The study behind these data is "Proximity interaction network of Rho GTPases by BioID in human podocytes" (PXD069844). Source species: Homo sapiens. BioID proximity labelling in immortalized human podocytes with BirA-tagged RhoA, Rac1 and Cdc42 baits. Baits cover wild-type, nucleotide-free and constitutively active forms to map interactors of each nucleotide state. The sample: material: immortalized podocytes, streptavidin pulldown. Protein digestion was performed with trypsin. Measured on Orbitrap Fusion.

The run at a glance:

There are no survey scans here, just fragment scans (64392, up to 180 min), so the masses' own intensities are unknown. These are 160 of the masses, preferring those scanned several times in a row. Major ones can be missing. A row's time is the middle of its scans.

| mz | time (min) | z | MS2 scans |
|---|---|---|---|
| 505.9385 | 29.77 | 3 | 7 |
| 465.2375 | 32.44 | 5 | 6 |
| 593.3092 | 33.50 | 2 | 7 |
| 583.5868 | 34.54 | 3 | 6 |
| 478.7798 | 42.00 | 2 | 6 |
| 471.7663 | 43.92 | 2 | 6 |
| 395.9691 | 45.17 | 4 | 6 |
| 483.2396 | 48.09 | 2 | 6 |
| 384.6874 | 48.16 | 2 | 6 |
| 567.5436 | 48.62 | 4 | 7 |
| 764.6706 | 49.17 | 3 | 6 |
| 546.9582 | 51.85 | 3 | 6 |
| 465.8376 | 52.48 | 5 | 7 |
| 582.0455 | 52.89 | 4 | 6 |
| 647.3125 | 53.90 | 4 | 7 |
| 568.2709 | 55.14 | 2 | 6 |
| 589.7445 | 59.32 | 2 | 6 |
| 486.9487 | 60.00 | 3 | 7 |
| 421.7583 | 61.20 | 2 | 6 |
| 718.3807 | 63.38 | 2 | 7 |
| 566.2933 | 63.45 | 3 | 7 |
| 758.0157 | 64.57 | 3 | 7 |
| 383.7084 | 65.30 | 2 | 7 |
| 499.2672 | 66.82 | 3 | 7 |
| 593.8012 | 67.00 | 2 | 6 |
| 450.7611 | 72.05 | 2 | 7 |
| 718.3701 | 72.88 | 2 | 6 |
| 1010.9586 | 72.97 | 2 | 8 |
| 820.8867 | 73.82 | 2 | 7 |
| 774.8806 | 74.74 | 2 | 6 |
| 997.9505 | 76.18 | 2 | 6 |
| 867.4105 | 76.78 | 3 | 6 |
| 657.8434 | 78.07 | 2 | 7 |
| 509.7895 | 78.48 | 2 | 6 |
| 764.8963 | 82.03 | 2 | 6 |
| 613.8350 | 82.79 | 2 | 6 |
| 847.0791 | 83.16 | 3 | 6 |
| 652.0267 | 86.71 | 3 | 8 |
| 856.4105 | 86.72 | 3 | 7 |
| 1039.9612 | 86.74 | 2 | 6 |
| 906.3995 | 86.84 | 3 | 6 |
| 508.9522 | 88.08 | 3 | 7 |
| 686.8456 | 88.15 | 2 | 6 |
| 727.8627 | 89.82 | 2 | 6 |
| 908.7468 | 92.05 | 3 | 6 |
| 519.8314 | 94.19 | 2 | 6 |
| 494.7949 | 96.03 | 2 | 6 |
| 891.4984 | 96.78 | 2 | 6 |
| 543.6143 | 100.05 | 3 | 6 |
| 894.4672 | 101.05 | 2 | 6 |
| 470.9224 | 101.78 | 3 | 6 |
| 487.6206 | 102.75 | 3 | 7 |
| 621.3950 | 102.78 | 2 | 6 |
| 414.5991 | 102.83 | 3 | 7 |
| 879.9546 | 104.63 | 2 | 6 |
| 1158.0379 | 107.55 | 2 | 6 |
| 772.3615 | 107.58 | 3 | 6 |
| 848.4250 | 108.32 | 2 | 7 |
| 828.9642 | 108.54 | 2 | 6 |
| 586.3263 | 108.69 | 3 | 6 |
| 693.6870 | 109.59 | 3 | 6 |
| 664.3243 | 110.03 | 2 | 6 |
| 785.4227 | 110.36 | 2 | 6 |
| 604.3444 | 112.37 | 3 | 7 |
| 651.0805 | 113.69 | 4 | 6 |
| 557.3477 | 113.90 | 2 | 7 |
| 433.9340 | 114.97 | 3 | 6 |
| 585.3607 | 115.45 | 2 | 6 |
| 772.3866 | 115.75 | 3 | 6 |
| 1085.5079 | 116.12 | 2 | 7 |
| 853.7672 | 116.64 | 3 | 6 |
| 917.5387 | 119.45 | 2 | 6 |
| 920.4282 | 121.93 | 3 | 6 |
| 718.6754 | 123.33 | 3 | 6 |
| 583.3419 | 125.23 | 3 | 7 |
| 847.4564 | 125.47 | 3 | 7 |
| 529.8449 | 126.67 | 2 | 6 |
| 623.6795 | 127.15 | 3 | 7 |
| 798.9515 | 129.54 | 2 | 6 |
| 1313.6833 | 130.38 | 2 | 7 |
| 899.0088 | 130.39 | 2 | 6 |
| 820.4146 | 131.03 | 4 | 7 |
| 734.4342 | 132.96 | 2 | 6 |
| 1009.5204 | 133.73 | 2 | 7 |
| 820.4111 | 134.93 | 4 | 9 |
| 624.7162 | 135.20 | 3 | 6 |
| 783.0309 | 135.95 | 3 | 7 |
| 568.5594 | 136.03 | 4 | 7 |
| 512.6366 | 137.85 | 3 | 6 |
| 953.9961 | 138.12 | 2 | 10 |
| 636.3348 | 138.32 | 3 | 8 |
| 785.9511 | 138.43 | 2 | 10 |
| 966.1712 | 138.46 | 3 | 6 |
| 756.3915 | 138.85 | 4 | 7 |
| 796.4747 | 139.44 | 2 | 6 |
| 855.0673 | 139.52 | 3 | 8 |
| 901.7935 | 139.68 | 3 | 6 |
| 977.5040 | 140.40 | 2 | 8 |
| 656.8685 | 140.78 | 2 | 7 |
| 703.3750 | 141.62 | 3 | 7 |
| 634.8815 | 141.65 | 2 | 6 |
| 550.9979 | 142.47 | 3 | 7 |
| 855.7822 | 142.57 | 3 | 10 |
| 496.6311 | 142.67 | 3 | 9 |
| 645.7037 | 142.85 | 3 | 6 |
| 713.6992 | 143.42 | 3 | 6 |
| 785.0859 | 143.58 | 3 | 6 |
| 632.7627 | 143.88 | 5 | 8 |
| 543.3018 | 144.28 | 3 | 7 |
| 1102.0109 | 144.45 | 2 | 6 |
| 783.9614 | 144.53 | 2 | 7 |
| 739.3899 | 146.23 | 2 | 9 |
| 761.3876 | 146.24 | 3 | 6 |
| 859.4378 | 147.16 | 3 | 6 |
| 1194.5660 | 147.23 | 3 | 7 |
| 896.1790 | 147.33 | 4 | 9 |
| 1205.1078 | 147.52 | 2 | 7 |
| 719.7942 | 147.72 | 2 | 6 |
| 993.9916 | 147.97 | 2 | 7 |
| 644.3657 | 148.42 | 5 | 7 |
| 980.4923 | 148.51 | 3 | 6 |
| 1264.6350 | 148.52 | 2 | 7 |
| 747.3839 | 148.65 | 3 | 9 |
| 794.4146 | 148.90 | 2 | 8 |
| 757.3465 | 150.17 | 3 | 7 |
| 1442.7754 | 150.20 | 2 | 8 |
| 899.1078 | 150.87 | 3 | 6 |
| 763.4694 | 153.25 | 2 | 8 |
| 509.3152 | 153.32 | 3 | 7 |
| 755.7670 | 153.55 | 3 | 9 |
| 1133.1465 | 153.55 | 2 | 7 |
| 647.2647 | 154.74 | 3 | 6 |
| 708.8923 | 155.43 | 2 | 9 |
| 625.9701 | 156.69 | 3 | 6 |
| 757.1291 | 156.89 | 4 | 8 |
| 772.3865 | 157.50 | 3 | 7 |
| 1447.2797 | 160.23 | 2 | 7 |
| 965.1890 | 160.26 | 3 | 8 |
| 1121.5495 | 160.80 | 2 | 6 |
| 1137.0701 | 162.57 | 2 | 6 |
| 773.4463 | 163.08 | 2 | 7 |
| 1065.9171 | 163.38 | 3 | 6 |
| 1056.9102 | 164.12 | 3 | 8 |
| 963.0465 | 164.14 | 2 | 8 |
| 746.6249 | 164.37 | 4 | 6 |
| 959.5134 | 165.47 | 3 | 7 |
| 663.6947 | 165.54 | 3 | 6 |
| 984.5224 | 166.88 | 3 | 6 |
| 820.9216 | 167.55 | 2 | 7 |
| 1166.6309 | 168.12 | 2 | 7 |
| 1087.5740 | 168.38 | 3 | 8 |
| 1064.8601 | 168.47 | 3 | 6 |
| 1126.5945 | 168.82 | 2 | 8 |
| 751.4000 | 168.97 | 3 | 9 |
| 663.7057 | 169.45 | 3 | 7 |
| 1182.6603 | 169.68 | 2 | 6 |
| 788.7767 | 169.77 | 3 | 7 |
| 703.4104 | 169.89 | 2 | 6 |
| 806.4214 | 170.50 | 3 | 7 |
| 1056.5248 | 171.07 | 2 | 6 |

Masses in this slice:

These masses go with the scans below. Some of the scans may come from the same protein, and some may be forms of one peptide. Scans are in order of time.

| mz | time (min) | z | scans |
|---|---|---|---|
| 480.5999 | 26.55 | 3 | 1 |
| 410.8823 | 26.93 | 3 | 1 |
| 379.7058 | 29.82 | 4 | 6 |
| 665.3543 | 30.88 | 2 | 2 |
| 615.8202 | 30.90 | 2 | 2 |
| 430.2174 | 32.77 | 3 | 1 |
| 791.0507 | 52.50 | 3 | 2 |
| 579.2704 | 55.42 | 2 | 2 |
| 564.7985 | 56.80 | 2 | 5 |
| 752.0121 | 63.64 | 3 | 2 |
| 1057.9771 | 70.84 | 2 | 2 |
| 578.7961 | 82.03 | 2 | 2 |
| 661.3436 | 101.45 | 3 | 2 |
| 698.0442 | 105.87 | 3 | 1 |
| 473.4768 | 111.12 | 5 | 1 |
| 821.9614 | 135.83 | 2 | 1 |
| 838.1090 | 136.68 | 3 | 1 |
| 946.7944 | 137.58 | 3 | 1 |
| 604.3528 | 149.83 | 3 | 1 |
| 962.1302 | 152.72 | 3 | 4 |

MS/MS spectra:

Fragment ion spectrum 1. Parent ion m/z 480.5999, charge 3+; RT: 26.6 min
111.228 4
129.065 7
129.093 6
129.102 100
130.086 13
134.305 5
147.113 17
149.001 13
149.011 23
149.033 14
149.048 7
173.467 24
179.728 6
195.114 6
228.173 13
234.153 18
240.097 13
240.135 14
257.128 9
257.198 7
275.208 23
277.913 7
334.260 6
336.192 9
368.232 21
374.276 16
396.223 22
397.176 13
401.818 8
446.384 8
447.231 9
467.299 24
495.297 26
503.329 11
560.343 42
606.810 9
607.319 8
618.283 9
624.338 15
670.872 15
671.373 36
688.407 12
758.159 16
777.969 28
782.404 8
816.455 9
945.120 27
Peak labels:
  129.102 y1-H2O
  130.086 y1-NH3
  147.113 y1
  228.173 b2
  257.198 y2-H2O
  275.208 y2
  336.192 y6-NH3(2+)
  368.232 a4
  374.276 y3
  396.223 b4
  397.176 internal D[Dehydrated]AVE
  467.299 a5
  495.297 b5
  560.343 y5
  606.810 y11(2+)
  607.319 b6-NH3
  624.338 b6
  670.872 y12(2+)
  671.373 y6-NH3
  688.407 y6
  816.455 y7
Peptide call: VKD[Dehydrated]AVEQQGEVKK
Reliability: 85%
Source protein: Cell growth-regulating nucleolar protein (LYAR, Q9NX58)

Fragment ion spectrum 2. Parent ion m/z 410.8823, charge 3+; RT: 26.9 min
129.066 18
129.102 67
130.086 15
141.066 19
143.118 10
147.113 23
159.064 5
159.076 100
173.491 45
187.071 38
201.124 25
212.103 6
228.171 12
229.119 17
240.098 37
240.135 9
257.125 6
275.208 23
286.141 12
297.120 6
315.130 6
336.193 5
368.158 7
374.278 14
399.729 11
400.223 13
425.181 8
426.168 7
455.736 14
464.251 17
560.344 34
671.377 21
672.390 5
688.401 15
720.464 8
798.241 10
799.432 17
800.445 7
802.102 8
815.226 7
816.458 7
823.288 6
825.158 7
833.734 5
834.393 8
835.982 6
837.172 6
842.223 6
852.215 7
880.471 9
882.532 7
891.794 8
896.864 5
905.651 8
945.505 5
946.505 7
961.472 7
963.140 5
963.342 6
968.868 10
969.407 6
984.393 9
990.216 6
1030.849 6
Against scan 1, the neutral mass is about 209.15 Da lighter. Recurring here: scan 1's y1, y2, y3, y5, y6 and y7. Shifted by that mass: scan 1's b4 to 187.071 (b2 here), b5 to 286.141 (b3 here).
Peak labels:
  129.102 y1-H2O
  130.086 y1-NH3
  147.113 y1
  159.076 a2
  187.071 b2
  201.124 internal VE-CO
  228.171 internal VK
  229.119 internal VE
  257.125 internal QQ
  275.208 y2
  286.141 b3
  297.120 internal QGE-H2O
  315.130 internal QGE
  336.193 y6-NH3(2+)
  374.278 y3
  399.729 y7-H2O(2+)
  400.223 y7-NH3(2+)
  464.251 y8-H2O(2+)
  560.344 y5
  671.377 y6-NH3
  688.401 y6
  799.432 y7-NH3
  816.458 y7
  945.505 y8
Peptide call: DAVEQQGEVKK
Reliability: 99%
Source protein: Cell growth-regulating nucleolar protein (LYAR, Q9NX58)

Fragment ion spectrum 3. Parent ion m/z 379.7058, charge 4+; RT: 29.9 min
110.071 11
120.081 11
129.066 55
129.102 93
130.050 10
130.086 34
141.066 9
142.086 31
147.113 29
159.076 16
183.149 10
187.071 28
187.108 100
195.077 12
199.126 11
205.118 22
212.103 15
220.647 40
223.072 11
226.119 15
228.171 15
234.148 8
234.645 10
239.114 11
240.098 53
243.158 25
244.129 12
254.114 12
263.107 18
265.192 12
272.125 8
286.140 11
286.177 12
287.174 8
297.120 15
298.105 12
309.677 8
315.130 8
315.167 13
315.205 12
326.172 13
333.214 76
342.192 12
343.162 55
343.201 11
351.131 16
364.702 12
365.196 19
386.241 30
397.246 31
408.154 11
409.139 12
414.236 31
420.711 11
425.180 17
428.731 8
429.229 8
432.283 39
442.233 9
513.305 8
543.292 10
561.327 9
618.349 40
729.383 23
Peak labels:
  129.102 y1-H2O
  130.086 y1-NH3
  147.113 y1
  228.171 b2
  286.140 internal DAV
  297.120 internal QGE-H2O
  309.677 y5(2+)
  315.130 internal QGE
  315.167 internal KDA
  315.205 a3
  326.172 b3-NH3
  333.214 y2
  343.201 b3
  364.702 y6-H2O(2+)
  365.196 y6-NH3(2+)
  386.241 a4
  414.236 b4
  428.731 y7-H2O(2+)
  429.229 y7-H2O(2+) 13C
  432.283 y3
  513.305 b5
  561.327 y4
  618.349 y5
  729.383 y6-NH3
Peptide call: VKDAVEQQGEVK[Carboxymethyl]K
Reliability: 75%
Source protein: Cell growth-regulating nucleolar protein (LYAR, Q9NX58), if the peptide is right

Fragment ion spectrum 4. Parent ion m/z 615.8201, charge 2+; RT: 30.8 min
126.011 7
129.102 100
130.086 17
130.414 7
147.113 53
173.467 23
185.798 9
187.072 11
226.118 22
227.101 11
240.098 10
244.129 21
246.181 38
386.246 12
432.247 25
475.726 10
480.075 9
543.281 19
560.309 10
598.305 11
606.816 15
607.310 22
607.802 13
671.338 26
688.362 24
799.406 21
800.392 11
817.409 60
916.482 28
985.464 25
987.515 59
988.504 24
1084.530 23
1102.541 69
Peak labels:
  129.102 y1-H2O
  130.086 y1-NH3
  147.113 y1
  187.072 internal DA
  226.118 b2-H2O
  227.101 b2-NH3
  244.129 b2
  246.181 y2
  432.247 y4
  543.281 b5
  560.309 y5
  606.816 precursor-H2O(2+)
  607.310 precursor-NH3(2+)
  671.338 b6
  688.362 y6
  799.406 b7
  800.392 y7-NH3
  817.409 y7
  916.482 y8
  985.464 b9
  987.515 y9
  1084.530 b10
  1102.541 y10
Peptide call: KDAVEQQGEVK
Reliability: 99%
Source protein: Cell growth-regulating nucleolar protein (LYAR, Q9NX58)

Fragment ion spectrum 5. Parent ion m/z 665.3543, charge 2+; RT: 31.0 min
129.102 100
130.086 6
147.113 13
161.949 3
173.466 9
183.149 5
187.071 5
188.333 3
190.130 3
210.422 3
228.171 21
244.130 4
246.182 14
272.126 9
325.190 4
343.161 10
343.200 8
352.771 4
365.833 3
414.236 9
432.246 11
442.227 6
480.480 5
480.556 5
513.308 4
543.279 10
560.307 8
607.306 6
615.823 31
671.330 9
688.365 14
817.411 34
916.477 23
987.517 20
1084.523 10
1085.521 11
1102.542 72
Relative to scan 4, this peptide measures about 99.07 Da heavier. Shared peaks include that scan's y2, y4, y5, y6, y7, y8, y9 and y10. Shifted by that mass: that scan's b2 to 343.200 (b3 here), b9 to 1084.523 (b10 here).
Peak labels:
  129.102 y1-H2O
  130.086 y1-NH3
  147.113 y1
  187.071 internal DA
  228.171 b2
  244.130 internal KD
  246.182 y2
  325.190 b3-H2O
  343.200 b3
  414.236 b4
  432.246 y4
  513.308 b5
  543.279 y5-NH3
  560.307 y5
  607.306 y11-NH3(2+)
  615.823 y11(2+)
  671.330 y6-NH3
  688.365 y6
  817.411 y7
  916.477 y8
  987.517 y9
  1084.523 b10
  1085.521 y10-NH3
  1102.542 y10
Peptide call: VKDAVEQQGEVK
Reliability: 99%
Source protein: Cell growth-regulating nucleolar protein (LYAR, Q9NX58)

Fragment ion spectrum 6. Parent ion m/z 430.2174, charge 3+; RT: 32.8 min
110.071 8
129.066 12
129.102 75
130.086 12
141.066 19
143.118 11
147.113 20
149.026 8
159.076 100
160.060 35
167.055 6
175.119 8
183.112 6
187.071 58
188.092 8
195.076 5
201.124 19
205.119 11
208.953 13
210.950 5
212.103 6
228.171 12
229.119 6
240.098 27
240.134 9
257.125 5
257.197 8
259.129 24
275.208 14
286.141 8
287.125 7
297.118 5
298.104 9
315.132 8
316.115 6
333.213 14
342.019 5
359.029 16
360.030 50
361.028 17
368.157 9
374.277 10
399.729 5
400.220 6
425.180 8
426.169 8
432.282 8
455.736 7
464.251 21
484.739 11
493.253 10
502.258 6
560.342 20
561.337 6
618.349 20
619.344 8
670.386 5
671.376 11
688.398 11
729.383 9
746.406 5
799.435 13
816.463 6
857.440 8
Peak labels: none made
Peptide call: no peptide assigned

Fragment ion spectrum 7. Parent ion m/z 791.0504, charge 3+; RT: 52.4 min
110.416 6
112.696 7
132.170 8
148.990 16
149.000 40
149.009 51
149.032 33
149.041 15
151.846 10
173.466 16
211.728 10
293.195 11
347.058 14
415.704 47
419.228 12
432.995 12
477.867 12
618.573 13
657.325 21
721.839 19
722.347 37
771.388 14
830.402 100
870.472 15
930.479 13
Peak labels:
  415.704 y9(2+)
  419.228 y5
  657.325 b13(2+)
  721.839 b14(2+)
  771.388 b15(2+)
  830.402 y9
  870.472 b8
Peptide call: KKGQEADLEAGGEEVPEANGSAGK
Reliability: 60%
Source protein: Cell growth-regulating nucleolar protein (LYAR, Q9NX58), if the peptide is right

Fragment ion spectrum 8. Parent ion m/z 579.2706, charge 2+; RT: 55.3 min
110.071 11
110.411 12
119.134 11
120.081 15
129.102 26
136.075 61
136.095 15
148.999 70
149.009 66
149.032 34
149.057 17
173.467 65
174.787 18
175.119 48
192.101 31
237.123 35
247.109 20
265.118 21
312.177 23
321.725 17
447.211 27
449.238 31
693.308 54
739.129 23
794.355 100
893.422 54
Peak labels:
  110.071 Imm-H
  136.075 Imm-Y
  175.119 y1
  237.123 a2
  247.109 b2-H2O
  265.118 b2
  312.177 y2
  447.211 y7(2+)
  449.238 y3
  693.308 y5
  794.355 y6
  893.422 y7
Peptide call: YTVTDEHHR
Reliability: 99%
Source protein: Cell growth-regulating nucleolar protein (LYAR, Q9NX58)

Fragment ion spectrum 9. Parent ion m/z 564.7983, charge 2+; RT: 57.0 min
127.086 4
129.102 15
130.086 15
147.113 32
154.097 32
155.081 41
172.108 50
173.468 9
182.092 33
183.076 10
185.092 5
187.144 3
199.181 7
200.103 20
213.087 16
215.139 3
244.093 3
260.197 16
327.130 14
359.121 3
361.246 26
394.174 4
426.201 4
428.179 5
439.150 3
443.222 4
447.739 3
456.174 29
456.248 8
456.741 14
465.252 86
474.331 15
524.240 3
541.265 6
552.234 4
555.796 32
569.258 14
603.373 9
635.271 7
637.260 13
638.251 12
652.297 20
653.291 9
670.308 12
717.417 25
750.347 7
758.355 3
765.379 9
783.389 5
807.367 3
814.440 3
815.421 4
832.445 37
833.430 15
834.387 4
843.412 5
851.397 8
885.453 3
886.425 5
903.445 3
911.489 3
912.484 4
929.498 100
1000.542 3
Peak labels:
  129.102 y1-H2O
  130.086 y1-NH3
  147.113 y1
  172.108 a2
  182.092 b2-H2O
  183.076 b2-NH3
  185.092 internal PD-CO
  187.144 internal IT-CO
  200.103 b2
  213.087 internal PD
  215.139 internal IT
  244.093 internal NE
  260.197 y2
  327.130 internal PDN
  359.121 internal DNE
  361.246 y3
  394.174 b4-H2O
  456.174 internal PDNE
  456.248 y8-H2O(2+)
  456.741 y8-NH3(2+)
  465.252 y8(2+)
  474.331 y4
  555.796 precursor-H2O(2+)
  569.258 internal PDNEI
  603.373 y5
  637.260 b6-H2O
  638.251 b6-NH3
  670.308 internal PDNEIT
  717.417 y6
  750.347 b7-H2O
  814.440 y7-H2O
  815.421 y7-NH3
  832.445 y7
  851.397 b8-H2O
  911.489 y8-H2O
  929.498 y8
  1000.542 y9
Peptide call: QAPDNEITIK
Reliability: 99%
Source protein: Cell growth-regulating nucleolar protein (LYAR, Q9NX58)

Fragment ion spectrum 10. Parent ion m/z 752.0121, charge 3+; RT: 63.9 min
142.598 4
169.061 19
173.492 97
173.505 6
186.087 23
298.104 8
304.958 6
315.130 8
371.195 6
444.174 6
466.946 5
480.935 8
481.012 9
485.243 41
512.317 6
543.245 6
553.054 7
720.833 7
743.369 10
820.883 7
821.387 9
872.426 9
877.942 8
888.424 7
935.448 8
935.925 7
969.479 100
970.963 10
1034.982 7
Peak labels:
  169.061 b2-NH3
  186.087 b2
  298.104 b3-NH3
  315.130 b3
  371.195 internal LEAG
  444.174 internal QEAD
  485.243 y10(2+)
  720.833 y15(2+)
  743.369 y8
  820.883 y17(2+)
  821.387 y17(2+) 13C
  872.426 y9
  969.479 y10
  1034.982 y21(2+)
Peptide call: GQEADLEAGGEEVPEAN[Ammonia-loss]GSAGKR
Reliability: 35%
Source protein: Cell growth-regulating nucleolar protein (LYAR, Q9NX58), if the peptide is right

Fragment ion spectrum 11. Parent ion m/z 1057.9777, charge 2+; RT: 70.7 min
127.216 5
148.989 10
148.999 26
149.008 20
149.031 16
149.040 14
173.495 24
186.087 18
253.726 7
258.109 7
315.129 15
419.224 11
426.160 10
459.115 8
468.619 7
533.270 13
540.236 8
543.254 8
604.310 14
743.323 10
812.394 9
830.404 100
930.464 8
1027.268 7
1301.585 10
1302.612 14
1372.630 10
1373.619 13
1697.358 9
Peak labels:
  186.087 b2
  258.109 internal QE
  315.129 b3
  419.224 y5
  533.270 y6
  604.310 y7
  743.323 b7
  812.394 y9-H2O
  830.404 y9
  1301.585 y14
  1372.630 y15
Peptide call: GQEADLEAGGEEVPEANGSAGK
Reliability: 90%
Source protein: Cell growth-regulating nucleolar protein (LYAR, Q9NX58)

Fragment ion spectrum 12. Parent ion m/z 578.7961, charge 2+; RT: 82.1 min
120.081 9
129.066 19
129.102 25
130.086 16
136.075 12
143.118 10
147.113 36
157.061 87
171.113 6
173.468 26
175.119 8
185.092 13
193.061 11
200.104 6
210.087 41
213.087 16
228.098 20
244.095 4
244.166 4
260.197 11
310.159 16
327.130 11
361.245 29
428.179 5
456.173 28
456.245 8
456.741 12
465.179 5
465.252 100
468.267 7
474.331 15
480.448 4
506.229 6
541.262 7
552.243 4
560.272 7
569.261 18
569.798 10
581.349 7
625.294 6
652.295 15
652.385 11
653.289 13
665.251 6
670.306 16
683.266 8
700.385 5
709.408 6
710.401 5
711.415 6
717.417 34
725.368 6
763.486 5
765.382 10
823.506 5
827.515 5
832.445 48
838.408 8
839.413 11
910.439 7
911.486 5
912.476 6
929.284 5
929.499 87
Relative to scan 9, this peptide measures about 28.00 Da heavier. Shared peaks include scan 9's y1, y2, y3, y4, y6, y7, y8 and y8(2+). Shifted by that mass: that scan's b2 to 228.098.
Peak labels:
  129.066 a1
  129.102 y1-H2O
  130.086 y1-NH3
  147.113 y1
  157.061 b1
  185.092 internal PD-CO
  200.104 a2
  210.087 b2-H2O
  213.087 internal PD
  228.098 b2
  244.095 internal NE
  260.197 y2
  327.130 internal PDN
  361.245 y3
  456.173 internal PDNE
  456.245 y8-H2O(2+)
  456.741 y8-NH3(2+)
  465.252 y8(2+)
  474.331 y4
  569.261 internal PDNEI
  569.798 precursor-H2O(2+)
  665.251 b6-H2O
  670.306 internal PDNEIT
  683.266 b6
  700.385 y6-NH3
  717.417 y6
  832.445 y7
  911.486 y8-H2O
  912.476 y8-NH3
  929.499 y8
Peptide call: [Formyl]-QAPDNEITIK
Reliability: 85%
Source protein: Cell growth-regulating nucleolar protein (LYAR, Q9NX58)

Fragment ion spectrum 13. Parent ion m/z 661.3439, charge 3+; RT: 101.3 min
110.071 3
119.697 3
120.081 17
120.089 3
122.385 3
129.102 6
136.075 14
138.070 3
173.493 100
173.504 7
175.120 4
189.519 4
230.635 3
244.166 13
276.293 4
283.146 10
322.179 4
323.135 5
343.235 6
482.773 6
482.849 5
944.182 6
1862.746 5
Peak labels: none made
Peptide call: no peptide assigned

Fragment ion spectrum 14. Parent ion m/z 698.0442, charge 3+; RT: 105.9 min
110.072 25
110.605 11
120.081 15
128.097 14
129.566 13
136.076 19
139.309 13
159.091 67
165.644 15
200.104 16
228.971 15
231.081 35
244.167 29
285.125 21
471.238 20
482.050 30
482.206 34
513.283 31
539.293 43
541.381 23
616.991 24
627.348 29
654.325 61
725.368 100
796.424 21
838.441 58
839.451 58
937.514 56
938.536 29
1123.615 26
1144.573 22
Peak labels:
  110.072 Imm-H
  159.091 Imm-W
  244.167 y2
  513.283 b5
  539.293 y5
  654.325 y6
  725.368 y7
  838.441 y8
  839.451 y8 13C
  937.514 y9
  1123.615 y11
Peptide call: AALWALQGGTSVVIAN[Deamidated]GTHPK
Reliability: 90%
Source protein: Delta-1-pyrroline-5-carboxylate synthase (ALDH18A1, P54886)

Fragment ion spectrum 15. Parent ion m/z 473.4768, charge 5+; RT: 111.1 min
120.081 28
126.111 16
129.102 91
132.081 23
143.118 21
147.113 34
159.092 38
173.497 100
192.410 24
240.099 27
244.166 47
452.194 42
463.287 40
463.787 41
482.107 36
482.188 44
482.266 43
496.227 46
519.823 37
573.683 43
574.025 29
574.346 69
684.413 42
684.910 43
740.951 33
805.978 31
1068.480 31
Peak labels:
  129.102 y1-H2O
  147.113 y1
  159.092 Imm-W
  240.099 b2-NH3
  244.166 y2
  463.287 y8(2+)
  463.787 y8(2+) 13C
  496.227 b4-H2O
  519.823 y9(2+)
  684.413 y12(2+)
  684.910 y12(2+) 13C
  740.951 y13(2+)
Peptide call: QQAWIQKISELIKRPNVSPK
Reliability: 90%
Source protein: Cell growth-regulating nucleolar protein (LYAR, Q9NX58)

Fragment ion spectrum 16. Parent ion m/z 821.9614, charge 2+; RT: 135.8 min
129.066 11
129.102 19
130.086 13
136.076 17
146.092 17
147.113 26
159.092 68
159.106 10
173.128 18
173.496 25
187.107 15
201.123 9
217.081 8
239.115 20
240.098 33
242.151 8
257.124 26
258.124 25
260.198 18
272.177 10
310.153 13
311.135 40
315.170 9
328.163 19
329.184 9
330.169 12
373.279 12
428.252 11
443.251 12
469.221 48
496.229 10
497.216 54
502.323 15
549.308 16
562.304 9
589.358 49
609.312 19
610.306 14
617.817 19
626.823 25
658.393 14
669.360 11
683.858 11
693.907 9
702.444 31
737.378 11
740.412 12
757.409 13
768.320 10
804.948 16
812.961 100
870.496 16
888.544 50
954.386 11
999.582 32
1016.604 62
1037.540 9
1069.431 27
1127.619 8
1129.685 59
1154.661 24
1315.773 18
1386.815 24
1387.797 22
Peak labels:
  129.102 y1-H2O
  130.086 y1-NH3
  147.113 y1
  159.092 Imm-W
  173.128 internal IS-CO
  201.123 internal IS
  217.081 internal SE
  239.115 b2-H2O
  240.098 b2-NH3
  242.151 internal IQ
  257.124 b2
  258.124 internal AW
  260.198 y2
  310.153 b3-H2O
  311.135 b3-NH3
  315.170 internal QK[Carboxymethyl]
  328.163 b3
  330.169 internal ISE
  373.279 y3
  428.252 internal IQK[Carboxymethyl]
  443.251 internal ISEL
  496.229 b4-H2O
  497.216 b4-NH3
  502.323 y4
  562.304 b9-H2O(2+)
  589.358 y5
  609.312 b5-H2O
  610.306 b5-NH3
  626.823 b10-H2O(2+)
  658.393 y10(2+)
  683.858 b11-NH3(2+)
  693.907 y11(2+)
  702.444 y6
  737.378 b6-H2O
  812.961 precursor-H2O(2+)
  888.544 y7
  999.582 y8-NH3
  1016.604 y8
  1037.540 b8-NH3
  1129.685 y9
  1315.773 y10
  1386.815 y11
Peptide call: QQAWIQK[Carboxymethyl]ISELIK
Reliability: 75%
Source protein: Cell growth-regulating nucleolar protein (LYAR, Q9NX58), if the peptide is right

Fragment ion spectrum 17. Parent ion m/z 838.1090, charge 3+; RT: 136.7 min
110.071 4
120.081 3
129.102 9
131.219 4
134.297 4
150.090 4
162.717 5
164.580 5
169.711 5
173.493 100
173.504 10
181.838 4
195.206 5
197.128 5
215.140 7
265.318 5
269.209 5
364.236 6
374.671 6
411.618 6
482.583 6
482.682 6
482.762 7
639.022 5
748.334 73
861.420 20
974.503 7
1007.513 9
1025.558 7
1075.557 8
Peak labels:
  110.071 Imm-H
  120.081 Imm-F
  129.102 y1-H2O
  197.128 internal LT-H2O
  215.140 internal LT
  364.236 b3
  374.671 y6(2+)
  748.334 y6
  861.420 y7
  974.503 y8
  1025.558 b9
  1075.557 y9
Peptide call: ILHFLQDASIGELTLIPQC[Carboxymethyl]SQK
Reliability: 90%
Source protein: SWI/SNF-related matrix-associated actin-dependent regulator of chromatin subfamily A containing DEAD/H box 1 (SMARCAD1, Q9H4L7)

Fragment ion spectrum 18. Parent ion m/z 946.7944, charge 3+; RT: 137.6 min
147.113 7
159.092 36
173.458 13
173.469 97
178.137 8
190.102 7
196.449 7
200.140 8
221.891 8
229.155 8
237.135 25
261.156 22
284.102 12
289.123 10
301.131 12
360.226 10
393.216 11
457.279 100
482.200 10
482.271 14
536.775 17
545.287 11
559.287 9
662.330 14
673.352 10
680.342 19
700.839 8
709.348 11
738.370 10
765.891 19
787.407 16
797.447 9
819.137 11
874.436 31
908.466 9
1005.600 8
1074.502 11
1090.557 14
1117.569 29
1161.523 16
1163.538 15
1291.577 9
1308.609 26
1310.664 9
Peak labels:
  147.113 y1
  159.092 Imm-W
  237.135 b2
  261.156 y2
  301.131 internal WN
  360.226 y3
  457.279 y4
  559.287 b10(2+)
  662.330 b6-H2O
  673.352 y6
  680.342 b6
  700.839 b12-NH3(2+)
  709.348 b12(2+)
  765.891 b13(2+)
  787.407 y7
  874.436 y8
  1074.502 y10
  1117.569 b10
  1291.577 y12-NH3
  1308.609 y12
Peptide call: VHNESILD[Dehydrated]QVWNIFSEASNSEPVNK
Reliability: 75%
Next best: VHNES[Dehydrated]ILDQVWNIFSEASNSEPVNK, probability 5%
Source protein: Cell growth-regulating nucleolar protein (LYAR, Q9NX58), if the peptide is right

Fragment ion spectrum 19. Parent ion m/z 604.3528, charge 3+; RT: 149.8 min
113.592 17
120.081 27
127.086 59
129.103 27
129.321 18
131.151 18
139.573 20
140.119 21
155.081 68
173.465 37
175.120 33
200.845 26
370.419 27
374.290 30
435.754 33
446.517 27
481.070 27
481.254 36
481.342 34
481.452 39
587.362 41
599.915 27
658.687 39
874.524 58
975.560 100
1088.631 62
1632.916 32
Peak labels:
  127.086 a2
  155.081 b2
  175.120 y1
  587.362 y4
  874.524 y6
  975.560 y7
  1088.631 y8
Peptide call: GPVGLEGLLTTK[Carboxymethyl]WLLR
Reliability: 40%
Source protein: Delta-1-pyrroline-5-carboxylate synthase (ALDH18A1, P54886), if the peptide is right

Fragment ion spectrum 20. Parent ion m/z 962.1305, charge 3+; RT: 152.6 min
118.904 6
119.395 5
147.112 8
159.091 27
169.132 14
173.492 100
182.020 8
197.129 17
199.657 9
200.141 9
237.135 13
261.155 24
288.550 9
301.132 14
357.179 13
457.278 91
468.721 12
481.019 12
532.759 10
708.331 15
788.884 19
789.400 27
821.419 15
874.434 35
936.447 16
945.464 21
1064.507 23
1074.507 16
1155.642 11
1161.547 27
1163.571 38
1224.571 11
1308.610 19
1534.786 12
Peak labels:
  147.112 y1
  159.091 Imm-W
  169.132 internal PV-CO
  197.129 internal PV
  237.135 b2
  261.155 y2
  301.132 internal WN
  357.179 internal LDQ
  457.278 y4
  468.721 b8(2+)
  532.759 b9(2+)
  708.331 b6
  788.884 b13(2+)
  821.419 b7
  874.434 y8
  936.447 b8
  945.464 y9
  1064.507 b9
  1074.507 y10
  1161.547 y11
  1163.571 b10
  1308.610 y12
Peptide call: VHNES[Formyl]ILDQVWNIFSEASNSEPVNK
Reliability: 65%
Next best: [Formyl]-VHNESILDQVWNIFSEASNSEPVNK, probability 20%
Source protein: Cell growth-regulating nucleolar protein (LYAR, Q9NX58)

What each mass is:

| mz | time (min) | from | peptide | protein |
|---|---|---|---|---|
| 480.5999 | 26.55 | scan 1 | VKD[Dehydrated]AVEQQGEVKK | LYAR |
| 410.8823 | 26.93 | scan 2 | DAVEQQGEVKK | LYAR |
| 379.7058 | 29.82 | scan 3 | VKDAVEQQGEVK[Carboxymethyl]K (uncertain) | LYAR, if the peptide is right |
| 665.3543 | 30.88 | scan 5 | VKDAVEQQGEVK | LYAR |
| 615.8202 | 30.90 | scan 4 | KDAVEQQGEVK | LYAR |
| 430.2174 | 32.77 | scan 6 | not assigned | - |
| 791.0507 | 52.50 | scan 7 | KKGQEADLEAGGEEVPEANGSAGK (uncertain) | LYAR, if the peptide is right |
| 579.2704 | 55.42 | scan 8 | YTVTDEHHR | LYAR |
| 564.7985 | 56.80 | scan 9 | QAPDNEITIK | LYAR |
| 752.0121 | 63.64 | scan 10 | GQEADLEAGGEEVPEAN[Ammonia-loss]GSAGKR (only a guess) | LYAR, if the peptide is right |
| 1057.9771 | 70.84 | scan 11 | GQEADLEAGGEEVPEANGSAGK | LYAR |
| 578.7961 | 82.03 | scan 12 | [Formyl]-QAPDNEITIK | LYAR |
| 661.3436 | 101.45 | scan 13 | not assigned | - |
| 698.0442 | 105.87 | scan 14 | AALWALQGGTSVVIAN[Deamidated]GTHPK | ALDH18A1 |
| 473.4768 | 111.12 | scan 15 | QQAWIQKISELIKRPNVSPK | LYAR |
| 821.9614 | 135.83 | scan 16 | QQAWIQK[Carboxymethyl]ISELIK (uncertain) | LYAR, if the peptide is right |
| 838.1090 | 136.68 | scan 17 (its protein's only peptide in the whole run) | ILHFLQDASIGELTLIPQC[Carboxymethyl]SQK | SMARCAD1 (rests on one peptide) |
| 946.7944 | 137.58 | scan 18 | VHNESILD[Dehydrated]QVWNIFSEASNSEPVNK (uncertain) | LYAR, if the peptide is right |
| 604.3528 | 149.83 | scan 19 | GPVGLEGLLTTK[Carboxymethyl]WLLR (only a guess) | ALDH18A1, if the peptide is right |
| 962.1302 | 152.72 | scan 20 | VHNES[Formyl]ILDQVWNIFSEASNSEPVNK (site uncertain) | LYAR |

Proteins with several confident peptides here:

- Scans 1, 2, 4, 5, 8, 9, 11, 12, 15 and 20: 9 peptides of Cell growth-regulating nucleolar protein (LYAR, Q9NX58). These scans cover residues 74-93, 124-148, 174-186, 226-247, 321-330 and 341-349 of its 379 residues. Scans 3, 7, 10, 16 and 18 may belong here too.